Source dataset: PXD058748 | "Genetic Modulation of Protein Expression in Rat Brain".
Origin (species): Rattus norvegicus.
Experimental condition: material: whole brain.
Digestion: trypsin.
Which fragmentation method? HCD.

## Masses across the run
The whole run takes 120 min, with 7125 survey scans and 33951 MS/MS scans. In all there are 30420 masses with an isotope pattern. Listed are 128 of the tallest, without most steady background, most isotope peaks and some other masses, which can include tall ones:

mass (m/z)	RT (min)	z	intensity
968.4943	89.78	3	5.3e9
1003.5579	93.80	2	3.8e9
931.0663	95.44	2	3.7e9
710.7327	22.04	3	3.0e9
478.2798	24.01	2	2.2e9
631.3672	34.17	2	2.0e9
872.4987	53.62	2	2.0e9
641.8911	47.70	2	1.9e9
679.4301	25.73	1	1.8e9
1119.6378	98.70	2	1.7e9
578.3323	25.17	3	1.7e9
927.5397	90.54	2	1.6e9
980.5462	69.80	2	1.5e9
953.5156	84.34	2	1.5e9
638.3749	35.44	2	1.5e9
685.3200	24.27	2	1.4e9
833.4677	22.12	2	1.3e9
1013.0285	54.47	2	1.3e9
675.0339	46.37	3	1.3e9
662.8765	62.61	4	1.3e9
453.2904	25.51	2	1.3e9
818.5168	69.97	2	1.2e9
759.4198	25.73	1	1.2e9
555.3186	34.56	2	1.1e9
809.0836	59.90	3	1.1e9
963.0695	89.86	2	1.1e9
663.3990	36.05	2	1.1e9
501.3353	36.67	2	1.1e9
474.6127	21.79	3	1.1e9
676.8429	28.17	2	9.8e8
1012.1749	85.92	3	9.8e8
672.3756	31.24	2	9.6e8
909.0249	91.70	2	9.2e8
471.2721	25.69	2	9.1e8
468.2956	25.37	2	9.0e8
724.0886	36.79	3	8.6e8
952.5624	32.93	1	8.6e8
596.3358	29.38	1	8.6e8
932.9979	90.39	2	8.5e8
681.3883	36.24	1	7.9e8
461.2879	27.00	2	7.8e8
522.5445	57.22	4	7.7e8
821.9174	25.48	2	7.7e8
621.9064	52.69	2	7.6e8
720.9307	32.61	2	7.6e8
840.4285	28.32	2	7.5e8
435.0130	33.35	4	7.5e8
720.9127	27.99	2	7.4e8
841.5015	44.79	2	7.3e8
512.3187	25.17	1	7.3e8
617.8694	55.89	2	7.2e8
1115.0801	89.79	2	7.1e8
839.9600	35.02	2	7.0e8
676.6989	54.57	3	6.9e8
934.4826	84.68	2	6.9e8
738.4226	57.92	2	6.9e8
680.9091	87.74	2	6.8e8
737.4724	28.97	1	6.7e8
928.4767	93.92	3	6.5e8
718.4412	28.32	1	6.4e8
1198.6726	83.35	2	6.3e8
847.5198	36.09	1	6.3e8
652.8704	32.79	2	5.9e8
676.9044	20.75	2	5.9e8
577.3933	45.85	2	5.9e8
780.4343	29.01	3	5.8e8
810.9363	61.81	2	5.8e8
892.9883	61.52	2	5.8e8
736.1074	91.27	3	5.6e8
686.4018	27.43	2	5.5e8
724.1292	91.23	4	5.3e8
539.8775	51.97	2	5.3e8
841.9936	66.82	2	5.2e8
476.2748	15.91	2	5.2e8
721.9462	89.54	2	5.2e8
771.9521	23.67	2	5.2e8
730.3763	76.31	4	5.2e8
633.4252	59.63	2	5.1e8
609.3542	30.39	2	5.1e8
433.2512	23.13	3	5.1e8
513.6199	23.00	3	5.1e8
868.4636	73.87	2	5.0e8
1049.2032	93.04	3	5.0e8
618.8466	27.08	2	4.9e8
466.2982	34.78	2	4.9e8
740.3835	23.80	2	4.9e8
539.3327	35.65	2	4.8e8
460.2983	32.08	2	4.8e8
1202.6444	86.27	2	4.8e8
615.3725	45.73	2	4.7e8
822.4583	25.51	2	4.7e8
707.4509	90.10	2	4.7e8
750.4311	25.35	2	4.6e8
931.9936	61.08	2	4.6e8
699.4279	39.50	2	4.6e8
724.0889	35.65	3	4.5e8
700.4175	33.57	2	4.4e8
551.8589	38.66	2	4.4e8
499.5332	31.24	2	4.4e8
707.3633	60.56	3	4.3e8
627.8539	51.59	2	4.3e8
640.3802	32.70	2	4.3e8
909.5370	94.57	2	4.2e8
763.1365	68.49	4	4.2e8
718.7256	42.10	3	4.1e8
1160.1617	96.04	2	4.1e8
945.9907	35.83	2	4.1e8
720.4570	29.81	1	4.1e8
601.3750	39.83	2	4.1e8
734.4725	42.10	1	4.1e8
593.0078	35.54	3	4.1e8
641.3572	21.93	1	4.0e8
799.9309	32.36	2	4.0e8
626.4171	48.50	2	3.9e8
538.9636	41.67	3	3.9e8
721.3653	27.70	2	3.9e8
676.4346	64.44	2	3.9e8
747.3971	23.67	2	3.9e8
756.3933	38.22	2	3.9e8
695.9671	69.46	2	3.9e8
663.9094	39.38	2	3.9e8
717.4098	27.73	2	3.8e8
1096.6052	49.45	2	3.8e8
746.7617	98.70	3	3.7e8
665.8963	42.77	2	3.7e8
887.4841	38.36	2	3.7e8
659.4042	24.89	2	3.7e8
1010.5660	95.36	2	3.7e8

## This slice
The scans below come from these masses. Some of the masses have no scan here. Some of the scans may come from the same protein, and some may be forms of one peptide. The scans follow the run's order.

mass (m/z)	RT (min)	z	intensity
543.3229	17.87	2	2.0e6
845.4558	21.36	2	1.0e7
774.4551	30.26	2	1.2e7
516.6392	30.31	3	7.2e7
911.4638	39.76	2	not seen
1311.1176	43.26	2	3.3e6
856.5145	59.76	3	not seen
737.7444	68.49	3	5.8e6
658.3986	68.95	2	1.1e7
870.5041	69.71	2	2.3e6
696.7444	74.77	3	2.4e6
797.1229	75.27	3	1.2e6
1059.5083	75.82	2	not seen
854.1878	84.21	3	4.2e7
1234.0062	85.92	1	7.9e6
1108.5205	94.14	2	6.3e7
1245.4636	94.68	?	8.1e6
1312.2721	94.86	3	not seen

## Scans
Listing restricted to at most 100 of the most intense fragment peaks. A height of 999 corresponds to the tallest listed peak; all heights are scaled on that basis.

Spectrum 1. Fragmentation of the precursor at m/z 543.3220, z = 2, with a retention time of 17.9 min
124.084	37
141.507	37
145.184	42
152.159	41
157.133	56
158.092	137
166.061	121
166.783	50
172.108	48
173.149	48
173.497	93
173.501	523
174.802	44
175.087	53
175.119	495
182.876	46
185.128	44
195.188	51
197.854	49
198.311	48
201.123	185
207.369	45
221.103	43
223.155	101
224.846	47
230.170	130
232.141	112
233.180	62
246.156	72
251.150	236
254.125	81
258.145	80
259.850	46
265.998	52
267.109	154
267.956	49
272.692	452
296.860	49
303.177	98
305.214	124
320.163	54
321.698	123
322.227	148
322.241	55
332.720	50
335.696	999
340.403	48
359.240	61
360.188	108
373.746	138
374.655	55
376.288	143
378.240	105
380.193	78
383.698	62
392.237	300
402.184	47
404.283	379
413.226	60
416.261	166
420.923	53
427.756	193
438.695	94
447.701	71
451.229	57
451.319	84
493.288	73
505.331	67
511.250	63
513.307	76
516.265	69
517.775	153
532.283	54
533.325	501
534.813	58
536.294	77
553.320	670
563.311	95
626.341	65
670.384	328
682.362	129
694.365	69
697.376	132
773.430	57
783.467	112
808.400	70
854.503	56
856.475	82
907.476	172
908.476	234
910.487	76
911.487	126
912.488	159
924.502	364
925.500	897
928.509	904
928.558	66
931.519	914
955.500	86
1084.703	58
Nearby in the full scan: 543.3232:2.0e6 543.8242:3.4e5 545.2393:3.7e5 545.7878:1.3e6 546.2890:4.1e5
Best hit: [+304.2071]-VEHLAGR
Match confidence: 0.99
Also possible: none close
Protein: Alsin (Als2, P0C5Y8)
Peak assignments: y_1-NH3 (158.09) | y_1 (175.12) | y_2 (232.14) | y_3 (303.18) | cleaved tag (305.21) | a_1 (376.29) | EHL internal (380.19) | b_4++ (392.24) | b_1 (404.28) | y_4 (416.26) | b_5++ (427.76) | EHLA internal (451.23) | a_2 (505.33) | b_2 (533.33) | parent-NH3++ (534.81) | y_5-NH3 (536.29) | y_5 (553.32) | b_3 (670.38) | y_6 (682.36) | b_4 (783.47) | b_5 (854.50)

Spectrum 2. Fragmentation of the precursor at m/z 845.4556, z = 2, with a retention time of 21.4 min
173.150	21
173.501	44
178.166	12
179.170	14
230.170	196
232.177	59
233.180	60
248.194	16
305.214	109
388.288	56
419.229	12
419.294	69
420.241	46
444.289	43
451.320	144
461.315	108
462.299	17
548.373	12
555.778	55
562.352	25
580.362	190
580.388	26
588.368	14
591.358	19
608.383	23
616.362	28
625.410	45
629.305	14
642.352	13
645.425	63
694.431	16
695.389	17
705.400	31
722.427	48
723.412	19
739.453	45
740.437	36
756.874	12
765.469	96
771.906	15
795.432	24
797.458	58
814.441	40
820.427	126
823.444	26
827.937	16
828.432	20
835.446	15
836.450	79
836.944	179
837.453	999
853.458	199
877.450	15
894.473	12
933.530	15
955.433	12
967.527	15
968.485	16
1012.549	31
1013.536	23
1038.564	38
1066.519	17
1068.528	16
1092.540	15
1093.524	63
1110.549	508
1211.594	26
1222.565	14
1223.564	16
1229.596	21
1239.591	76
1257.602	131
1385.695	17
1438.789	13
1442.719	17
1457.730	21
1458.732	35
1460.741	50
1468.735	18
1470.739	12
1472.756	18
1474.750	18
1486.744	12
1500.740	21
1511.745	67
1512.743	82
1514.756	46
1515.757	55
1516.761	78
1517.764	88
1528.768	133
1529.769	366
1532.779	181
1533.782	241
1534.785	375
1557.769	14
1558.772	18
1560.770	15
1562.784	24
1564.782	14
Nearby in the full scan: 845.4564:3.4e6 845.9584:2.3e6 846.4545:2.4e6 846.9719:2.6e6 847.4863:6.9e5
Best hit: [+304.2071]-RFNDGTDEK[+304.2071]
Match confidence: 0.99
Also possible: none close
Protein: ATP synthase F(1) complex subunit alpha, mitochondrial (Atp5f1a, P15999)
Peak assignments: cleaved tag (305.21) | b_4++ (419.23) | y_1 (451.32) | b_1 (461.32) | b_7++ (555.78) | y_2-H2O (562.35) | y_2 (580.36) | a_2 (580.39) | b_2-NH3 (591.36) | b_2 (608.38) | a_3 (694.43) | y_3 (695.39) | b_3-NH3 (705.40) | b_3 (722.43) | b_4-NH3 (820.43) | y_5-H2O (835.45) | parent-H2O++ (836.45) | parent-NH3++ (836.94) | b_4 (837.45) | y_5 (853.46) | b_5-NH3 (877.45) | b_5 (894.47) | y_6 (968.49) | b_7-H2O (1092.54) | b_7-NH3 (1093.52) | b_7 (1110.55) | y_8-H2O (1211.59) | b_8-NH3 (1222.57) | b_8-NH3 13C (1223.56) | y_8 (1229.60) | b_8 (1239.59)

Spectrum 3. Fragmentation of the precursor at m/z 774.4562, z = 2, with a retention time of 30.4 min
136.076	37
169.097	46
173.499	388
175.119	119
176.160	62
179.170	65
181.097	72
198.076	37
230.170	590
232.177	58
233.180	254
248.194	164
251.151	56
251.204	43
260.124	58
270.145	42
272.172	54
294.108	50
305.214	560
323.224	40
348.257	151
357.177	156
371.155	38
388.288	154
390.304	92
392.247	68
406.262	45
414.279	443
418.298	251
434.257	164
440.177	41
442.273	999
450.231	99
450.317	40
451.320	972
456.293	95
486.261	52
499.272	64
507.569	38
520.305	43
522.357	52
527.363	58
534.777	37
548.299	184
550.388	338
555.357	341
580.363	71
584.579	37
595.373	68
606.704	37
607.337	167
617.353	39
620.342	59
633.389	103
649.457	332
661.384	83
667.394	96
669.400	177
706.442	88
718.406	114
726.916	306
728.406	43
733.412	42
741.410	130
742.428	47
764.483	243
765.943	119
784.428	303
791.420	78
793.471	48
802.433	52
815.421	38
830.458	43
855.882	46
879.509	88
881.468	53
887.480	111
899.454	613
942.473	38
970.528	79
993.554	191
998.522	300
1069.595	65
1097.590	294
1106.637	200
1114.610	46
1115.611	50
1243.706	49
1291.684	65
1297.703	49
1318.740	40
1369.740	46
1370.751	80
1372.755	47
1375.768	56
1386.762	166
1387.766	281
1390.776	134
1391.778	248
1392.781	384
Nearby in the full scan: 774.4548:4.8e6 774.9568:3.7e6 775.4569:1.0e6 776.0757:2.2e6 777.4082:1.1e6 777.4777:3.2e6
Best hit: [+304.2071]-HLNDDVVK[+304.2071]
Match confidence: 0.99
Also possible: none close
Protein: Caveolin-1 (Cav1, P41350)
Peak assignments: cleaved tag (305.21) | a_1 (414.28) | b_1 (442.27) | b_5++ (450.23) | y_1 (451.32) | a_2 (527.36) | y_2 (550.39) | b_2 (555.36) | y_3 (649.46) | b_3 (669.40) | y_4 (764.48) | parent-NH3++ (765.94) | b_4 (784.43) | y_5 (879.51) | b_5 (899.45) | a_6 (970.53) | y_6 (993.55) | b_6 (998.52) | a_7 (1069.60) | b_7 (1097.59) | y_7 (1106.64)

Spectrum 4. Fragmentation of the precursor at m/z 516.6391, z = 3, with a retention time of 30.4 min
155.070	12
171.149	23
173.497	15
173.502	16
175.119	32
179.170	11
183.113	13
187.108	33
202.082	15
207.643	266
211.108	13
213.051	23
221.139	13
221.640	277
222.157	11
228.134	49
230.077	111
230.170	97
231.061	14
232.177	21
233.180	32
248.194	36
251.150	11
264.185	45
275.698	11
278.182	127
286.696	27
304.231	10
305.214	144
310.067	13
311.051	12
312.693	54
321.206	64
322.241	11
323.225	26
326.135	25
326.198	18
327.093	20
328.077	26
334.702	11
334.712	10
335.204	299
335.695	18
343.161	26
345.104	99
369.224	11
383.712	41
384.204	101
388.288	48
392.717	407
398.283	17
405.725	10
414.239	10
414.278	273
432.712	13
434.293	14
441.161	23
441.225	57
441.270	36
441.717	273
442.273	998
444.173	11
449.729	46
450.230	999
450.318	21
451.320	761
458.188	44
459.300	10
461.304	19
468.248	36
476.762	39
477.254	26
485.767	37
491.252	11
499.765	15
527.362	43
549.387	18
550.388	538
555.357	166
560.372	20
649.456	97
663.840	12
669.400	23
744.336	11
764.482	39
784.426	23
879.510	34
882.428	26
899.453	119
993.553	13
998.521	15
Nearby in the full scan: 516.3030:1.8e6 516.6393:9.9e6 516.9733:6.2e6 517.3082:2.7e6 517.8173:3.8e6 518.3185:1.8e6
Same neutral mass as scan 3, in a different charge state and at about the same time. The peaks in common include that scan's b_5++, b_6, y_1, y_2, y_3, y_4, y_5 and y_6.
Best hit: [+304.2071]-HLNDDVVK[+304.2071]
Match confidence: 0.99
Also possible: none close
Protein: Caveolin-1 (Cav1, P41350)
Peak assignments: ND-CO internal (202.08) | b_1++ (221.64) | LN internal (228.13) | ND internal (230.08) | DD internal (231.06) | y_2++ (275.70) | b_2++ (278.18) | cleaved tag (305.21) | b_3-H2O++ (326.20) | b_3++ (335.20) | LND internal (343.16) | NDD internal (345.10) | b_4-H2O++ (383.71) | b_4-NH3++ (384.20) | b_4++ (392.72) | a_1 (414.28) | y_1-NH3 (434.29) | b_5-H2O++ (441.23) | b_5-NH3++ (441.72) | b_1 (442.27) | NDDV internal (444.17) | b_5++ (450.23) | y_1 (451.32) | LNDD internal (458.19) | b_6-NH3++ (491.25) | b_6++ (499.77) | a_2 (527.36) | y_2 (550.39) | b_2 (555.36) | y_3 (649.46) | b_3 (669.40) | y_4 (764.48) | b_4 (784.43) | y_5 (879.51) | b_5-NH3 (882.43) | b_5 (899.45) | y_6 (993.55) | b_6 (998.52)

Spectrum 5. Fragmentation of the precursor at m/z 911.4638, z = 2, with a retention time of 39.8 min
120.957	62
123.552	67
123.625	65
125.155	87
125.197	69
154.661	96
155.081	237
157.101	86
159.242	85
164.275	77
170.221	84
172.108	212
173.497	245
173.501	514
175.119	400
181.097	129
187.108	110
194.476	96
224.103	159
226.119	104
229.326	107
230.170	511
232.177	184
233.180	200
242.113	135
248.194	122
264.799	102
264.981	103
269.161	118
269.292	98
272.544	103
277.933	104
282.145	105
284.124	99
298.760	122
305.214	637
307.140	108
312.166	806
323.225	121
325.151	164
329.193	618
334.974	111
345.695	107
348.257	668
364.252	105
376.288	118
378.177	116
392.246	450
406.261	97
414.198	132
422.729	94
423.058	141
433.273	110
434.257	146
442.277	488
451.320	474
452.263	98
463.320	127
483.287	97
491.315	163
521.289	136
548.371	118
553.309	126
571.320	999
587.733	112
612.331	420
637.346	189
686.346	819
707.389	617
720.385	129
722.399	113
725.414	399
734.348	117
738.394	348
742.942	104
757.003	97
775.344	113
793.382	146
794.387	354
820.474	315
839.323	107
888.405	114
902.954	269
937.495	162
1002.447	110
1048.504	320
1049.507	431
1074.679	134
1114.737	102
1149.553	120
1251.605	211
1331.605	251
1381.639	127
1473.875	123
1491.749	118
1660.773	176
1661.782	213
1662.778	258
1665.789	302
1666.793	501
Best hit: [+304.2071]-SVSEINSDDELPGR
Match confidence: 0.99
Also possible: none close
Protein: TATA element modulatory factor 1 (Tmf1, A0A0G2JZ48)
Peak assignments: y_1 (175.12) | cleaved tag (305.21) | y_3-NH3 (312.17) | y_3 (329.19) | a_1 (364.25) | b_1 (392.25) | y_4 (442.28) | a_2 (463.32) | b_2 (491.32) | y_5-H2O (553.31) | y_5 (571.32) | y_6 (686.35) | b_4 (707.39) | b_5 (820.47) | y_8 (888.41) | parent-NH3++ (902.95) | y_9 (1002.45) | b_9 (1251.61) | y_12 (1331.61)

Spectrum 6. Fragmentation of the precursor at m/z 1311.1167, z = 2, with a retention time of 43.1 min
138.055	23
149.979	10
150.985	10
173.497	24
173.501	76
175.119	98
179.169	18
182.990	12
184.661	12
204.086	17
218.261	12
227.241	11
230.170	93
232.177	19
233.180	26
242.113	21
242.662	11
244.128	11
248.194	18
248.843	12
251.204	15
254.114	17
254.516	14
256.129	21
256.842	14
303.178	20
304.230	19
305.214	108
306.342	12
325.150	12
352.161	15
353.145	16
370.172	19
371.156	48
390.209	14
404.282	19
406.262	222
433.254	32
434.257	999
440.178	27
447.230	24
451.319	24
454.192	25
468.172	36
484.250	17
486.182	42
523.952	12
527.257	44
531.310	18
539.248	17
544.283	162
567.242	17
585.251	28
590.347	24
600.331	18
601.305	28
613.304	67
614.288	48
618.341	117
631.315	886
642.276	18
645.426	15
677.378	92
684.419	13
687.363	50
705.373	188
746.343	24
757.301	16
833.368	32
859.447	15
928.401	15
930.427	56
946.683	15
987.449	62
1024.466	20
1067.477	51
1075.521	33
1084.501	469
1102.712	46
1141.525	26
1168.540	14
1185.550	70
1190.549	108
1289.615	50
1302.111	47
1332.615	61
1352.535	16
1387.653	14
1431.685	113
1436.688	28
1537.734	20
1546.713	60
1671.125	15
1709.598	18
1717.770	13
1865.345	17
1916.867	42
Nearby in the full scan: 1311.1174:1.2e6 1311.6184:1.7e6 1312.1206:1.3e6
Best hit: [+304.2071]-EPSSPGTDDVFTPGPSDSPGSQR
Match confidence: 0.99
Also possible: none close
Protein: Sodium/hydrogen exchanger 1 (Slc9a1, P26431)
Peak assignments: y_1 (175.12) | SPG internal (242.11) | PGT internal (256.13) | y_2 (303.18) | cleaved tag (305.21) | PGSQ internal (370.17) | PGTD internal (371.16) | y_3 (390.21) | a_1 (406.26) | b_1 (434.26) | y_4 (447.23) | PGPSD internal (454.19) | PGTDD internal (486.18) | y_5-NH3 (527.26) | b_2 (531.31) | y_5 (544.28) | PGTDDV internal (585.25) | a_3 (590.35) | b_3-H2O (600.33) | y_6-H2O (613.30) | y_6-NH3 (614.29) | b_3 (618.34) | y_6 (631.32) | a_4 (677.38) | b_4-H2O (687.36) | b_4 (705.37) | y_7 (746.34) | y_8 (833.37) | b_6 (859.45) | y_9 (930.43) | y_10 (987.45) | y_11-NH3 (1067.48) | b_8 (1075.52) | y_11 (1084.50) | y_12 (1185.55) | b_9 (1190.55) | b_10 (1289.62) | parent-H2O++ (1302.11) | y_13 (1332.62) | y_14 (1431.69) | b_11 (1436.69) | b_12 (1537.73) | y_15 (1546.71) | y_19 (1916.87)

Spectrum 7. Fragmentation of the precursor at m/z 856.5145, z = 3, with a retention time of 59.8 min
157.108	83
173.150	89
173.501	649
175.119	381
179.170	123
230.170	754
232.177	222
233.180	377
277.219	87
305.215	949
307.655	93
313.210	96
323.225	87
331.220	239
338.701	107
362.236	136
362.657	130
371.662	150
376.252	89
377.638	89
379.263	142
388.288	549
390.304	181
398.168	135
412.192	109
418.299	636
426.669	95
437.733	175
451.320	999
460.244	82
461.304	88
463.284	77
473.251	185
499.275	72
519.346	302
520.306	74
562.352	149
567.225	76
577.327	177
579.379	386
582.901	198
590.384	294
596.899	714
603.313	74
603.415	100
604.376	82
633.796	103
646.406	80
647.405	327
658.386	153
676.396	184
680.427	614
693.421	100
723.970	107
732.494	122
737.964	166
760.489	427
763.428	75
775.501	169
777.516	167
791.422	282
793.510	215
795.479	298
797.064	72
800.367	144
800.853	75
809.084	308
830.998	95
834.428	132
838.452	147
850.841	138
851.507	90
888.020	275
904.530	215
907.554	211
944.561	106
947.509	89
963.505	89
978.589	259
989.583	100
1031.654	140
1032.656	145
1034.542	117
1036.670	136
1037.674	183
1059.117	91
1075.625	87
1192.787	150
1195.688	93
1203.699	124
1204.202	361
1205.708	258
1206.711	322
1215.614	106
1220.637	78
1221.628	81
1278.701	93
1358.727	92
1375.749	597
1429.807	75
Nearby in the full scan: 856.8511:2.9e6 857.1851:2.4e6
Best hit: [+304.2071]-LTAGLK[+304.2071]PGQDANLTQK[+304.2071]
Match confidence: 0.99
Also possible: none close
Protein: Trafficking protein particle complex subunit 11 (Trappc11, D3ZHI8)
Peak assignments: cleaved tag (305.22) | a_1 (390.30) | PGQD internal (398.17) | b_1 (418.30) | y_1 (451.32) | b_2 (519.35) | y_2-NH3 (562.35) | y_2 (579.38) | b_3 (590.38) | b_6++ (596.90) | GLK[+304.2071] internal (603.42) | b_4 (647.41) | y_3 (680.43) | a_5 (732.49) | b_9++ (737.96) | b_5 (760.49) | y_4-H2O (775.50) | y_4 (793.51) | b_10++ (795.48) | b_11++ (831.00) | parent-NH3+++ (850.84) | b_12++ (888.02) | y_11++ (904.53) | y_5 (907.55) | b_13++ (944.56) | y_6 (978.59) | y_13++ (989.58) | b_15++ (1059.12) | y_15++ (1075.63) | b_6 (1192.79) | y_9 (1278.70) | y_10-NH3 (1358.73) | y_10 (1375.75)

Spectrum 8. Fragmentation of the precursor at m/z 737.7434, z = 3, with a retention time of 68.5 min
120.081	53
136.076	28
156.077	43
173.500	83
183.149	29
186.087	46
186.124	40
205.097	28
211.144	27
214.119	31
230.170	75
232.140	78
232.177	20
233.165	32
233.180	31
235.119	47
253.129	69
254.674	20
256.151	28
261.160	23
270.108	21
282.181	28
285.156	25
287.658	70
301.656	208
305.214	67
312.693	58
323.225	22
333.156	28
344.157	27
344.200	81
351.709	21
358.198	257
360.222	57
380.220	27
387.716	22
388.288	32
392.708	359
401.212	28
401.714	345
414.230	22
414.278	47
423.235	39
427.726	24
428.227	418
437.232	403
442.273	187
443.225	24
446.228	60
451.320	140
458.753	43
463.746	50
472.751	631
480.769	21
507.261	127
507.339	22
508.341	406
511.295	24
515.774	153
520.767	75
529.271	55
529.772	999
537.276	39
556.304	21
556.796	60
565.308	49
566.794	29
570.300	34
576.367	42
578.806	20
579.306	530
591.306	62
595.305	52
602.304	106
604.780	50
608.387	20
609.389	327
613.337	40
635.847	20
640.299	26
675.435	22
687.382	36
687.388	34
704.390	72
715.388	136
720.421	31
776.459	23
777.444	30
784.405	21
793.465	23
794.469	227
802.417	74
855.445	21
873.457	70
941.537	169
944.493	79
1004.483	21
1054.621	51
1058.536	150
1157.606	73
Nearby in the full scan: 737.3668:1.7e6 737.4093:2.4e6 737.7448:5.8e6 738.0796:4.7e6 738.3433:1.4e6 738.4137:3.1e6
Best hit: [+304.2071]-HC[+57.0215]LSAANVIFGQTGK[+304.2071]
Match confidence: 0.99
Also possible: none close
Protein: KIF-binding protein (Kifbp, Q4G074)
Peak assignments: F immonium (120.08) | AN internal (186.09) | NV-CO internal (186.12) | FG internal (205.10) | NV internal (214.12) | IF-CO internal (233.17) | y_2++ (254.67) | IF internal (261.16) | ANV internal (285.16) | b_2++ (301.66) | cleaved tag (305.21) | FGQ internal (333.16) | SAAN internal (344.16) | b_3++ (358.20) | y_4-H2O++ (360.22) | b_4-H2O++ (392.71) | b_4++ (401.71) | a_1 (414.28) | b_5-H2O++ (428.23) | b_5++ (437.23) | b_1 (442.27) | y_1 (451.32) | b_6-H2O++ (463.75) | b_6++ (472.75) | y_2 (508.34) | b_7-H2O++ (520.77) | b_7++ (529.77) | b_8-H2O++ (570.30) | b_8++ (579.31) | b_2 (602.30) | y_3 (609.39) | b_9++ (635.85) | a_3 (687.39) | b_3 (715.39) | y_4-NH3 (720.42) | y_5-H2O (776.46) | y_5-NH3 (777.44) | b_4-H2O (784.41) | y_5 (794.47) | b_4 (802.42) | b_5-H2O (855.45) | b_5 (873.46) | y_6 (941.54) | b_6 (944.49) | y_7 (1054.62) | b_7 (1058.54) | b_8 (1157.61)

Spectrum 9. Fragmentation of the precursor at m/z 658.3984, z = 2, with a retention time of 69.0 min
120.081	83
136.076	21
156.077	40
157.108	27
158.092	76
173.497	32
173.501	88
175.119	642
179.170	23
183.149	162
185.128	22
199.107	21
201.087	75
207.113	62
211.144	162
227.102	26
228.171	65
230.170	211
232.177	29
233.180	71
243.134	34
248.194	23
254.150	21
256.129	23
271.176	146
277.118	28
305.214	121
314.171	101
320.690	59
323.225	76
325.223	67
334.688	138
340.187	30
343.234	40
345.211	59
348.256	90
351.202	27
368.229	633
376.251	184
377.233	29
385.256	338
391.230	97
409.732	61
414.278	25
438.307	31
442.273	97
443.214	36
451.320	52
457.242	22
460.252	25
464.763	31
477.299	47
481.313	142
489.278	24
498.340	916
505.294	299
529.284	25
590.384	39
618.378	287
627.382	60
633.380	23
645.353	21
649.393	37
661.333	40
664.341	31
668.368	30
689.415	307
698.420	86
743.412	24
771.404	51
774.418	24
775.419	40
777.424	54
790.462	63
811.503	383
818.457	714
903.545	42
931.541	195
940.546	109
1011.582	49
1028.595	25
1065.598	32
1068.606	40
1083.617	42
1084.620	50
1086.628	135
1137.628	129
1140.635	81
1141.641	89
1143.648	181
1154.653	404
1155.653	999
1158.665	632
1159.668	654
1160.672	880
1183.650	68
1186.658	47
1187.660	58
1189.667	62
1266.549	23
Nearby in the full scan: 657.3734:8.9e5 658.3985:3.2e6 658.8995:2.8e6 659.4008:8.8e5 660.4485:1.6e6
Best hit: [+304.2071]-AELAELPLR
Match confidence: 0.99
Also possible: none close
Protein: Vacuolar protein sorting-associated protein 35 (Vps35, A0A8I6AI89)
Peak assignments: y_1-H2O (157.11) | y_1-NH3 (158.09) | y_1 (175.12) | LP-CO internal (183.15) | LA internal (185.13) | AE internal (201.09) | LP internal (211.14) | EL internal (243.13) | y_2-NH3 (271.18) | cleaved tag (305.21) | ELA internal (314.17) | ELP internal (340.19) | a_1 (348.26) | y_3-NH3 (368.23) | b_1 (376.25) | y_3 (385.26) | ELAE internal (443.21) | a_2 (477.30) | y_4-NH3 (481.31) | y_4 (498.34) | b_2 (505.29) | a_3 (590.38) | b_3 (618.38) | y_5 (627.38) | parent-H2O++ (649.39) | b_4 (689.42) | y_6 (698.42) | a_5 (790.46) | y_7 (811.50) | b_5 (818.46) | a_6 (903.55) | b_6 (931.54) | y_8 (940.55) | b_7 (1028.60)

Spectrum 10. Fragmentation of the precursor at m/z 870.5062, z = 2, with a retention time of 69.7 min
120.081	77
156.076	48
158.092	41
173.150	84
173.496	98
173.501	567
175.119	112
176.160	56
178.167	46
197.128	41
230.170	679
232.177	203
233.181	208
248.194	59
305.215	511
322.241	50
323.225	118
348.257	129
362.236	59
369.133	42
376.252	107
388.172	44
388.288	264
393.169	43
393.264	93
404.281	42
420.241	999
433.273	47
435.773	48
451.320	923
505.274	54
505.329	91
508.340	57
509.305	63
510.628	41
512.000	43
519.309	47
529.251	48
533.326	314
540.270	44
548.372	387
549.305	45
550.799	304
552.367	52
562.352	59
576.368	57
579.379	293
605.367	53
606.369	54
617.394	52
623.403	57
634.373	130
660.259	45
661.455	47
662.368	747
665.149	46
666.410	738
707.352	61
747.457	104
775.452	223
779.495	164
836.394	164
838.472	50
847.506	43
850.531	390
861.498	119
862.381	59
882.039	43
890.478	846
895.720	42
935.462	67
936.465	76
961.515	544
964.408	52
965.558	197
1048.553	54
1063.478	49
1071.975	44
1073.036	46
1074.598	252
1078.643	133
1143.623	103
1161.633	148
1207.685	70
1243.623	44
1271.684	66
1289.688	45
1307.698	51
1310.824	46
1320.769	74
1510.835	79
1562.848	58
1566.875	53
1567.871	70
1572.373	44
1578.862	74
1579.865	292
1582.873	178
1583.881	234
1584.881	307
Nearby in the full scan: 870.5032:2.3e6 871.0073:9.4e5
Best hit: [+304.2071]-DIEIDALSQK[+304.2071]
Match confidence: 0.99
Also possible: none close
Protein: Thyroid hormone receptor interactor 11 (Trip11, A0A8I5ZKA2)
Peak assignments: cleaved tag (305.22) | b_1 (420.24) | y_1 (451.32) | a_2 (505.33) | b_2 (533.33) | y_2-NH3 (562.35) | y_2 (579.38) | a_3 (634.37) | b_3 (662.37) | y_3 (666.41) | a_4 (747.46) | b_4 (775.45) | y_4 (779.50) | y_5 (850.53) | parent-H2O++ (861.50) | b_5 (890.48) | b_6 (961.52) | y_6 (965.56) | b_7 (1074.60) | y_7 (1078.64) | b_8-H2O (1143.62) | b_8 (1161.63) | y_8 (1207.69) | b_9-H2O (1271.68) | b_9 (1289.69) | y_9 (1320.77)

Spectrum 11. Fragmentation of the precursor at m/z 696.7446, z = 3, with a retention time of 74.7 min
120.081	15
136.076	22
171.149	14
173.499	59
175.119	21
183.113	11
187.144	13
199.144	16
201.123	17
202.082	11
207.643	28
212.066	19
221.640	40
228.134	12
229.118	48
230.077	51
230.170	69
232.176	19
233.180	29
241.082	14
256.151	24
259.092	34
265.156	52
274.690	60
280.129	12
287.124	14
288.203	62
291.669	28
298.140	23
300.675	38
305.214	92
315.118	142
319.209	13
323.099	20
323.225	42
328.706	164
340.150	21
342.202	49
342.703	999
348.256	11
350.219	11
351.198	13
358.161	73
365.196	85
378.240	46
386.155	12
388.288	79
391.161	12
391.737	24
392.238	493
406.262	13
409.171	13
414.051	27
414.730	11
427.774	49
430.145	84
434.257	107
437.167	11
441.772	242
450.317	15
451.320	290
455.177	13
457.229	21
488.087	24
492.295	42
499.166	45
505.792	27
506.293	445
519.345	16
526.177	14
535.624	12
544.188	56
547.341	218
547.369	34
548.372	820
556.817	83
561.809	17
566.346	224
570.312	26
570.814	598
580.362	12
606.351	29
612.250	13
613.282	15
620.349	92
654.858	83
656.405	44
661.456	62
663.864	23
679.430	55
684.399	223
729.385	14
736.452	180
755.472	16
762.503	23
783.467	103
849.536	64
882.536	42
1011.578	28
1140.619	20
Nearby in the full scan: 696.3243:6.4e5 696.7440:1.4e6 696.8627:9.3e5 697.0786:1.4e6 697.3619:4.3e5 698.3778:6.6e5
Best hit: [+304.2071]-ELHVVEEVSTLPK[+304.2071]
Match confidence: 0.99
Also possible: none close
Protein: PDZ domain-containing protein 8 (Pdzd8, D3ZXY2)
Peak assignments: VV-CO internal (171.15) | VV internal (199.14) | VE-CO internal (201.12) | VE internal (229.12) | EE-H2O internal (241.08) | EE internal (259.09) | y_2++ (274.69) | cleaved tag (305.21) | VEE-H2O internal (340.15) | b_3++ (342.70) | LHV internal (350.22) | VEE internal (358.16) | b_4++ (392.24) | a_1 (406.26) | b_1 (434.26) | b_5++ (441.77) | y_1 (451.32) | VVEE internal (457.23) | b_6++ (506.29) | a_2 (519.35) | b_2 (547.34) | y_2 (548.37) | b_7-H2O++ (561.81) | b_7++ (570.81) | b_8++ (620.35) | b_9-H2O++ (654.86) | a_3 (656.41) | y_3 (661.46) | b_9++ (663.86) | b_3 (684.40) | a_4 (755.47) | y_4 (762.50) | b_4 (783.47) | y_5 (849.54) | b_5 (882.54) | b_6 (1011.58) | b_7 (1140.62)

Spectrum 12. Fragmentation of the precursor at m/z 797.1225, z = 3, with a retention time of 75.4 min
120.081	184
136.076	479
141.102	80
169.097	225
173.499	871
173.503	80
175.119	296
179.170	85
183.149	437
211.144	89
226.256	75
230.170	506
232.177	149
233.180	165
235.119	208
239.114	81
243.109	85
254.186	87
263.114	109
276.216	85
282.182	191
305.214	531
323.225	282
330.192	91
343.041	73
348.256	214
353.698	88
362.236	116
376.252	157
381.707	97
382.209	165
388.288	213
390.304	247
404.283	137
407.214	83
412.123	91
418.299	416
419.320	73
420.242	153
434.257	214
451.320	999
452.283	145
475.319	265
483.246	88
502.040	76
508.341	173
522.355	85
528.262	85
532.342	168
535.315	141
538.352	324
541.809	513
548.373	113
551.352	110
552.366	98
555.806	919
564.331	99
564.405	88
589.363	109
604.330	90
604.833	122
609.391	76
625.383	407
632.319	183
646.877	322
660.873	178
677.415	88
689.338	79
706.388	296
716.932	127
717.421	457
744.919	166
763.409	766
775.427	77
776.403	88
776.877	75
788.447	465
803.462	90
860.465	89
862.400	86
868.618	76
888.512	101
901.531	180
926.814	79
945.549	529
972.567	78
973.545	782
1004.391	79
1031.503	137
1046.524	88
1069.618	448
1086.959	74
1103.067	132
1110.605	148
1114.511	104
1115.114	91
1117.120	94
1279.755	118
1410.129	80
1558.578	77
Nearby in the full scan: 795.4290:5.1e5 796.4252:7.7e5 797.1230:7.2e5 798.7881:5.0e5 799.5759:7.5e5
Best hit: [+304.2071]-IC[+57.0215]QGPIHPLPALYSSK[+304.2071]
Match confidence: 0.99
Also possible: none close
Protein: NIMA-related kinase 3 (Nek3, D3ZTD6)
Peak assignments: Y immonium (136.08) | LPA internal (282.18) | cleaved tag (305.21) | a_1 (390.30) | b_1 (418.30) | y_1 (451.32) | y_7++ (535.32) | y_2 (538.35) | b_7++ (555.81) | b_8++ (604.33) | b_8++ 13C (604.83) | y_3 (625.38) | b_9++ (660.87) | b_3 (706.39) | b_11++ (744.92) | b_4 (763.41) | y_4 (788.45) | b_5 (860.47) | y_5 (901.53) | a_6 (945.55) | y_6 (972.57) | b_6 (973.55) | y_7 (1069.62) | b_7 (1110.61) | y_9 (1279.76)

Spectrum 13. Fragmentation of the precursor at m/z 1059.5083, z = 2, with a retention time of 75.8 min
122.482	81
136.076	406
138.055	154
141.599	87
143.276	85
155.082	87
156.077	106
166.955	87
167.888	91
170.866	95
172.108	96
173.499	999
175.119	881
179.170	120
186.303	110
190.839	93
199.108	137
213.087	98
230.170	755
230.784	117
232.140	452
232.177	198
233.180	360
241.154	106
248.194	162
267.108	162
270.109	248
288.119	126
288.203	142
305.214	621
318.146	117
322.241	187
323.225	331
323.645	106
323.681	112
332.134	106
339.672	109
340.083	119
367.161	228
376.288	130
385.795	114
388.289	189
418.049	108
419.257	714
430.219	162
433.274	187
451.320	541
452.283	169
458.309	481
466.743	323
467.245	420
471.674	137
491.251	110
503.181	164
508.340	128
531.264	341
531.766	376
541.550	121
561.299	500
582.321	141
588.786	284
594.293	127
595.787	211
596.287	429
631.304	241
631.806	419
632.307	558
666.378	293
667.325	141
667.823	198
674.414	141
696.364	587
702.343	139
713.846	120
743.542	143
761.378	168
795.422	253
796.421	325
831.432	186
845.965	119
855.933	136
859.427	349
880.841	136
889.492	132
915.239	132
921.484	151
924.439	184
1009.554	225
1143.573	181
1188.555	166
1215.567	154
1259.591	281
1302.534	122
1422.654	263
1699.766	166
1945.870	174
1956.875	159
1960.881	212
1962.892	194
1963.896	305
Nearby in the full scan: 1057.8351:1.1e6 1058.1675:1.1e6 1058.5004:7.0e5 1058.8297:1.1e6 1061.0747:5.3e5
Best hit: [+304.2071]-NYNYATYYAESLEGR
Match confidence: 0.99
Also possible: none close
Protein: Ig-like domain-containing protein (A0ABK0LEA9)
Peak assignments: Y immonium (136.08) | y_1 (175.12) | y_2 (232.14) | AES-H2O internal (270.11) | AES internal (288.12) | cleaved tag (305.21) | b_1 (419.26) | y_5 (561.30) | b_2 (582.32) | b_3 (696.36) | y_7 (761.38) | a_4 (831.43) | b_4 (859.43) | y_8 (924.44) | y_10 (1188.56) | y_11 (1259.59) | y_12 (1422.65) | y_14 (1699.77)

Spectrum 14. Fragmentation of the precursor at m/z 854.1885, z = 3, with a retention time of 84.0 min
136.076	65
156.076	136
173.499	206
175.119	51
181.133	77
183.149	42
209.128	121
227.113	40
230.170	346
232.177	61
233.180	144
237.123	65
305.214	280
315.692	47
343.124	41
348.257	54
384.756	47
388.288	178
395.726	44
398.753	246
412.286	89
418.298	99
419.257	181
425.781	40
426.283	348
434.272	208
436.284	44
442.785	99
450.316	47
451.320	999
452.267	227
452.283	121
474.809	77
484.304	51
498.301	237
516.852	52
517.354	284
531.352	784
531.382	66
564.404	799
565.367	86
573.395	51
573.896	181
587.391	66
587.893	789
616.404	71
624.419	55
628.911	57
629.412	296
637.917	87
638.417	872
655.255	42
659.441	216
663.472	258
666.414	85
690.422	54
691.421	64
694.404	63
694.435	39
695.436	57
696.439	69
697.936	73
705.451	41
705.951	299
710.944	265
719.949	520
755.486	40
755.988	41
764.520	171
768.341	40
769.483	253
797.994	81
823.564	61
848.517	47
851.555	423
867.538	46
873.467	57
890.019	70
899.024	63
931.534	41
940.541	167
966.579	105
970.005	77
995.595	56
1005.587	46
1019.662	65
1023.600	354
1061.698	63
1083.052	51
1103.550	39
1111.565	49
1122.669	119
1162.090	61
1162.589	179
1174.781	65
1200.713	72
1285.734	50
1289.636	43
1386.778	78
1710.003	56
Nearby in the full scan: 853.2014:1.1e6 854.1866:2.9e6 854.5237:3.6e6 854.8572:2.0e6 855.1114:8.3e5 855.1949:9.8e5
Best hit: [+304.2071]-NK[+304.2071]PLITYVGDSTVLK[+304.2071]
Match confidence: 0.99
Also possible: none close
Protein: Embigin (Emb, O88775)
Peak assignments: Y immonium (136.08) | cleaved tag (305.21) | b_1 (419.26) | b_2++ (426.28) | y_1 (451.32) | b_3++ (474.81) | b_4++ (531.35) | y_2 (564.40) | b_5++ (587.89) | b_6-H2O++ (629.41) | b_6++ (638.42) | y_3 (663.47) | b_7-H2O++ (710.94) | b_7++ (719.95) | y_4 (764.52) | b_8++ (769.48) | b_9++ (797.99) | a_2 (823.56) | parent-NH3+++ (848.52) | b_2 (851.56) | b_11-H2O++ (890.02) | b_11++ (899.02) | b_12-H2O++ (940.54) | y_6 (966.58) | y_7-H2O (1005.59) | y_7 (1023.60) | b_4 (1061.70) | y_8 (1122.67) | b_5 (1174.78) | y_9 (1285.73) | y_10 (1386.78) | b_10 (1710.00)

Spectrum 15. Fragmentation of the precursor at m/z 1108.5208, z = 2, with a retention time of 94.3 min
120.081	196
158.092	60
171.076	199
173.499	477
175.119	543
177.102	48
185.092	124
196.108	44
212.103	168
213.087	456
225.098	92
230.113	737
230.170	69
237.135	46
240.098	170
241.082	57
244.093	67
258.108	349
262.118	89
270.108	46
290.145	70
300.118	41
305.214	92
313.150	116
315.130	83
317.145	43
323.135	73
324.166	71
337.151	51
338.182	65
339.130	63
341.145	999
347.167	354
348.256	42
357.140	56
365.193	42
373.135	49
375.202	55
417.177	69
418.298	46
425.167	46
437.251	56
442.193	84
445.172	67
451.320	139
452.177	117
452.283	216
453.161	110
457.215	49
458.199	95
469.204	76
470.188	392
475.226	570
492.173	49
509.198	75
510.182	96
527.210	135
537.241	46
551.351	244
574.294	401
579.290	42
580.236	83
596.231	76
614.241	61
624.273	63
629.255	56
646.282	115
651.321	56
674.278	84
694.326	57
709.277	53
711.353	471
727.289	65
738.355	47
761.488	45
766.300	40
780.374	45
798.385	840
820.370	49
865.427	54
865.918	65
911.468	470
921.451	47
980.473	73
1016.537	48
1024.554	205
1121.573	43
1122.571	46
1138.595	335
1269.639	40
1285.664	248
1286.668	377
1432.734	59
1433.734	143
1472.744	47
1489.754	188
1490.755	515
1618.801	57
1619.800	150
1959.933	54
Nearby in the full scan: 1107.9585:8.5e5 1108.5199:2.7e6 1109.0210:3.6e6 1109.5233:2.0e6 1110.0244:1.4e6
Best hit: [+42.0106]-AGSPDQEGFFNLLSHVQGDR
Match confidence: 0.99
Also possible: none close
Protein: Purkinje cell protein 2 (Pcp2, A0A8I5ZW35)
Peak assignments: F immonium (120.08) | y_1-NH3 (158.09) | b_2 (171.08) | y_1 (175.12) | SP internal (185.09) | PD internal (213.09) | SH internal (225.10) | a_3 (230.11) | HV internal (237.14) | b_3-H2O (240.10) | DQ internal (244.09) | b_3 (258.11) | FN internal (262.12) | y_2 (290.15) | SPD internal (300.12) | QEG internal (315.13) | SHV internal (324.17) | b_4-H2O (337.15) | LSH internal (338.18) | PDQ internal (341.15) | y_3 (347.17) | GSPD internal (357.14) | HVQ internal (365.19) | DQE internal (373.14) | FNL internal (375.20) | LSHV internal (437.25) | a_5 (442.19) | b_5-H2O (452.18) | y_4-H2O (457.22) | y_4-NH3 (458.20) | b_5 (470.19) | y_4 (475.23) | PDQEG internal (527.21) | y_5 (574.29) | b_6-H2O (580.24) | PDQEGF internal (674.28) | y_6-NH3 (694.33) | b_7-H2O (709.28) | y_6 (711.35) | b_7 (727.29) | b_8-H2O (766.30) | y_7-H2O (780.37) | y_7 (798.39) | y_8 (911.47) | y_9 (1024.55) | y_10-NH3 (1121.57) | y_10-NH3 13C (1122.57) | y_10 (1138.60) | y_11 (1285.66) | y_11 13C (1286.67) | y_12 (1432.73) | y_13 (1489.75) | y_14 (1618.80)

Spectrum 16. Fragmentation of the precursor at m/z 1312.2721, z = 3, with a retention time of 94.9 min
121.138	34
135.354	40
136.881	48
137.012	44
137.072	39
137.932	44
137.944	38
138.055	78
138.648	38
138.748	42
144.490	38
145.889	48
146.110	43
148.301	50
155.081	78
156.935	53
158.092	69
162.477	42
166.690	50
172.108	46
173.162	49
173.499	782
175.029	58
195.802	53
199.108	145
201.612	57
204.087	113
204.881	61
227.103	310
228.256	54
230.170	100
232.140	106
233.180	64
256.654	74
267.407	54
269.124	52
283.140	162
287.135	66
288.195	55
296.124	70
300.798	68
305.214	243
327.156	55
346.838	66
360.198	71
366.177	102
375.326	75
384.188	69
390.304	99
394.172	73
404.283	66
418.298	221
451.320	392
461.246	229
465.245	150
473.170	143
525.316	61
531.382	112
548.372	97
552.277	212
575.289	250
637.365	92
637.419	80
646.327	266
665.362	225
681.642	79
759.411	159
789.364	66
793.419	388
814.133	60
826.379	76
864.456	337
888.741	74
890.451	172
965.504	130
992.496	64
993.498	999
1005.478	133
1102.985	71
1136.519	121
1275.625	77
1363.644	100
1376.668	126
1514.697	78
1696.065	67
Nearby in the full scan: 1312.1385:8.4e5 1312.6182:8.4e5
Best hit: [+304.2071]-C[+57.0215]SLQAEPGQTPESQGGPAPEMDNLMDMLANTQGR
Match confidence: 0.99
Also possible: none close
Protein: Purkinje cell protein 2 (Pcp2, A0A8I5ZW35)
Peak assignments: PG internal (155.08) | y_1-NH3 (158.09) | TP internal (199.11) | EP internal (227.10) | y_2 (232.14) | GQT-H2O internal (269.12) | PGQ internal (283.14) | GQT internal (287.14) | cleaved tag (305.21) | y_3 (360.20) | PGQT internal (384.19) | y_4 (461.25) | b_1 (465.25) | PEMD internal (473.17) | b_2 (552.28) | y_5 (575.29) | a_3 (637.37) | y_6 (646.33) | b_3 (665.36) | y_7 (759.41) | b_4 (793.42) | b_5 (864.46) | y_8 (890.45) | a_6 (965.50) | b_6 (993.50) | y_9 (1005.48) | y_10 (1136.52) | b_9 (1275.63) | y_12 (1363.64) | b_10 (1376.67)

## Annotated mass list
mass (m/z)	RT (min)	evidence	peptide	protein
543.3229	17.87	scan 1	[+304.2071]-VEHLAGR	Als2
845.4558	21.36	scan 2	[+304.2071]-RFNDGTDEK[+304.2071]	Atp5f1a
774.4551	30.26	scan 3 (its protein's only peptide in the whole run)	[+304.2071]-HLNDDVVK[+304.2071]	Cav1 (rests on one peptide)
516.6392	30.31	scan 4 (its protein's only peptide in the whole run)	[+304.2071]-HLNDDVVK[+304.2071]	Cav1 (rests on one peptide)
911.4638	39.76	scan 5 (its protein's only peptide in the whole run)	[+304.2071]-SVSEINSDDELPGR	Tmf1 (rests on one peptide)
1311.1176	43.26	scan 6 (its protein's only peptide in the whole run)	[+304.2071]-EPSSPGTDDVFTPGPSDSPGSQR	Slc9a1 (rests on one peptide)
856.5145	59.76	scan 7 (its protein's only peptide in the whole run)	[+304.2071]-LTAGLK[+304.2071]PGQDANLTQK[+304.2071]	Trappc11 (rests on one peptide)
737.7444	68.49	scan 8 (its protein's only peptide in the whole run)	[+304.2071]-HC[+57.0215]LSAANVIFGQTGK[+304.2071]	Kifbp (rests on one peptide)
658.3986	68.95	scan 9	[+304.2071]-AELAELPLR	Vps35
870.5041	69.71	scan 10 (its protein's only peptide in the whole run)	[+304.2071]-DIEIDALSQK[+304.2071]	Trip11 (rests on one peptide)
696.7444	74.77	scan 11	[+304.2071]-ELHVVEEVSTLPK[+304.2071]	Pdzd8
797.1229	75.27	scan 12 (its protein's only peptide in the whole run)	[+304.2071]-IC[+57.0215]QGPIHPLPALYSSK[+304.2071]	Nek3 (rests on one peptide)
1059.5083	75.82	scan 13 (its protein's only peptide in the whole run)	[+304.2071]-NYNYATYYAESLEGR	Ig-like domain-containing protein (A0ABK0LEA9) (rests on one peptide)
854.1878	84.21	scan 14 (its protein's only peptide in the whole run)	[+304.2071]-NK[+304.2071]PLITYVGDSTVLK[+304.2071]	Emb (rests on one peptide)
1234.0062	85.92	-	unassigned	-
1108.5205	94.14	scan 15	[+42.0106]-AGSPDQEGFFNLLSHVQGDR	Pcp2
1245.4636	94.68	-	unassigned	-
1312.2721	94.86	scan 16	[+304.2071]-C[+57.0215]SLQAEPGQTPESQGGPAPEMDNLMDMLANTQGR	Pcp2

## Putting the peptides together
- Scans 15 and 16: 2 peptides of Purkinje cell protein 2 (Pcp2, A0A8I5ZW35). These scans cover residues 53-72 and 78-111 of its 171 residues.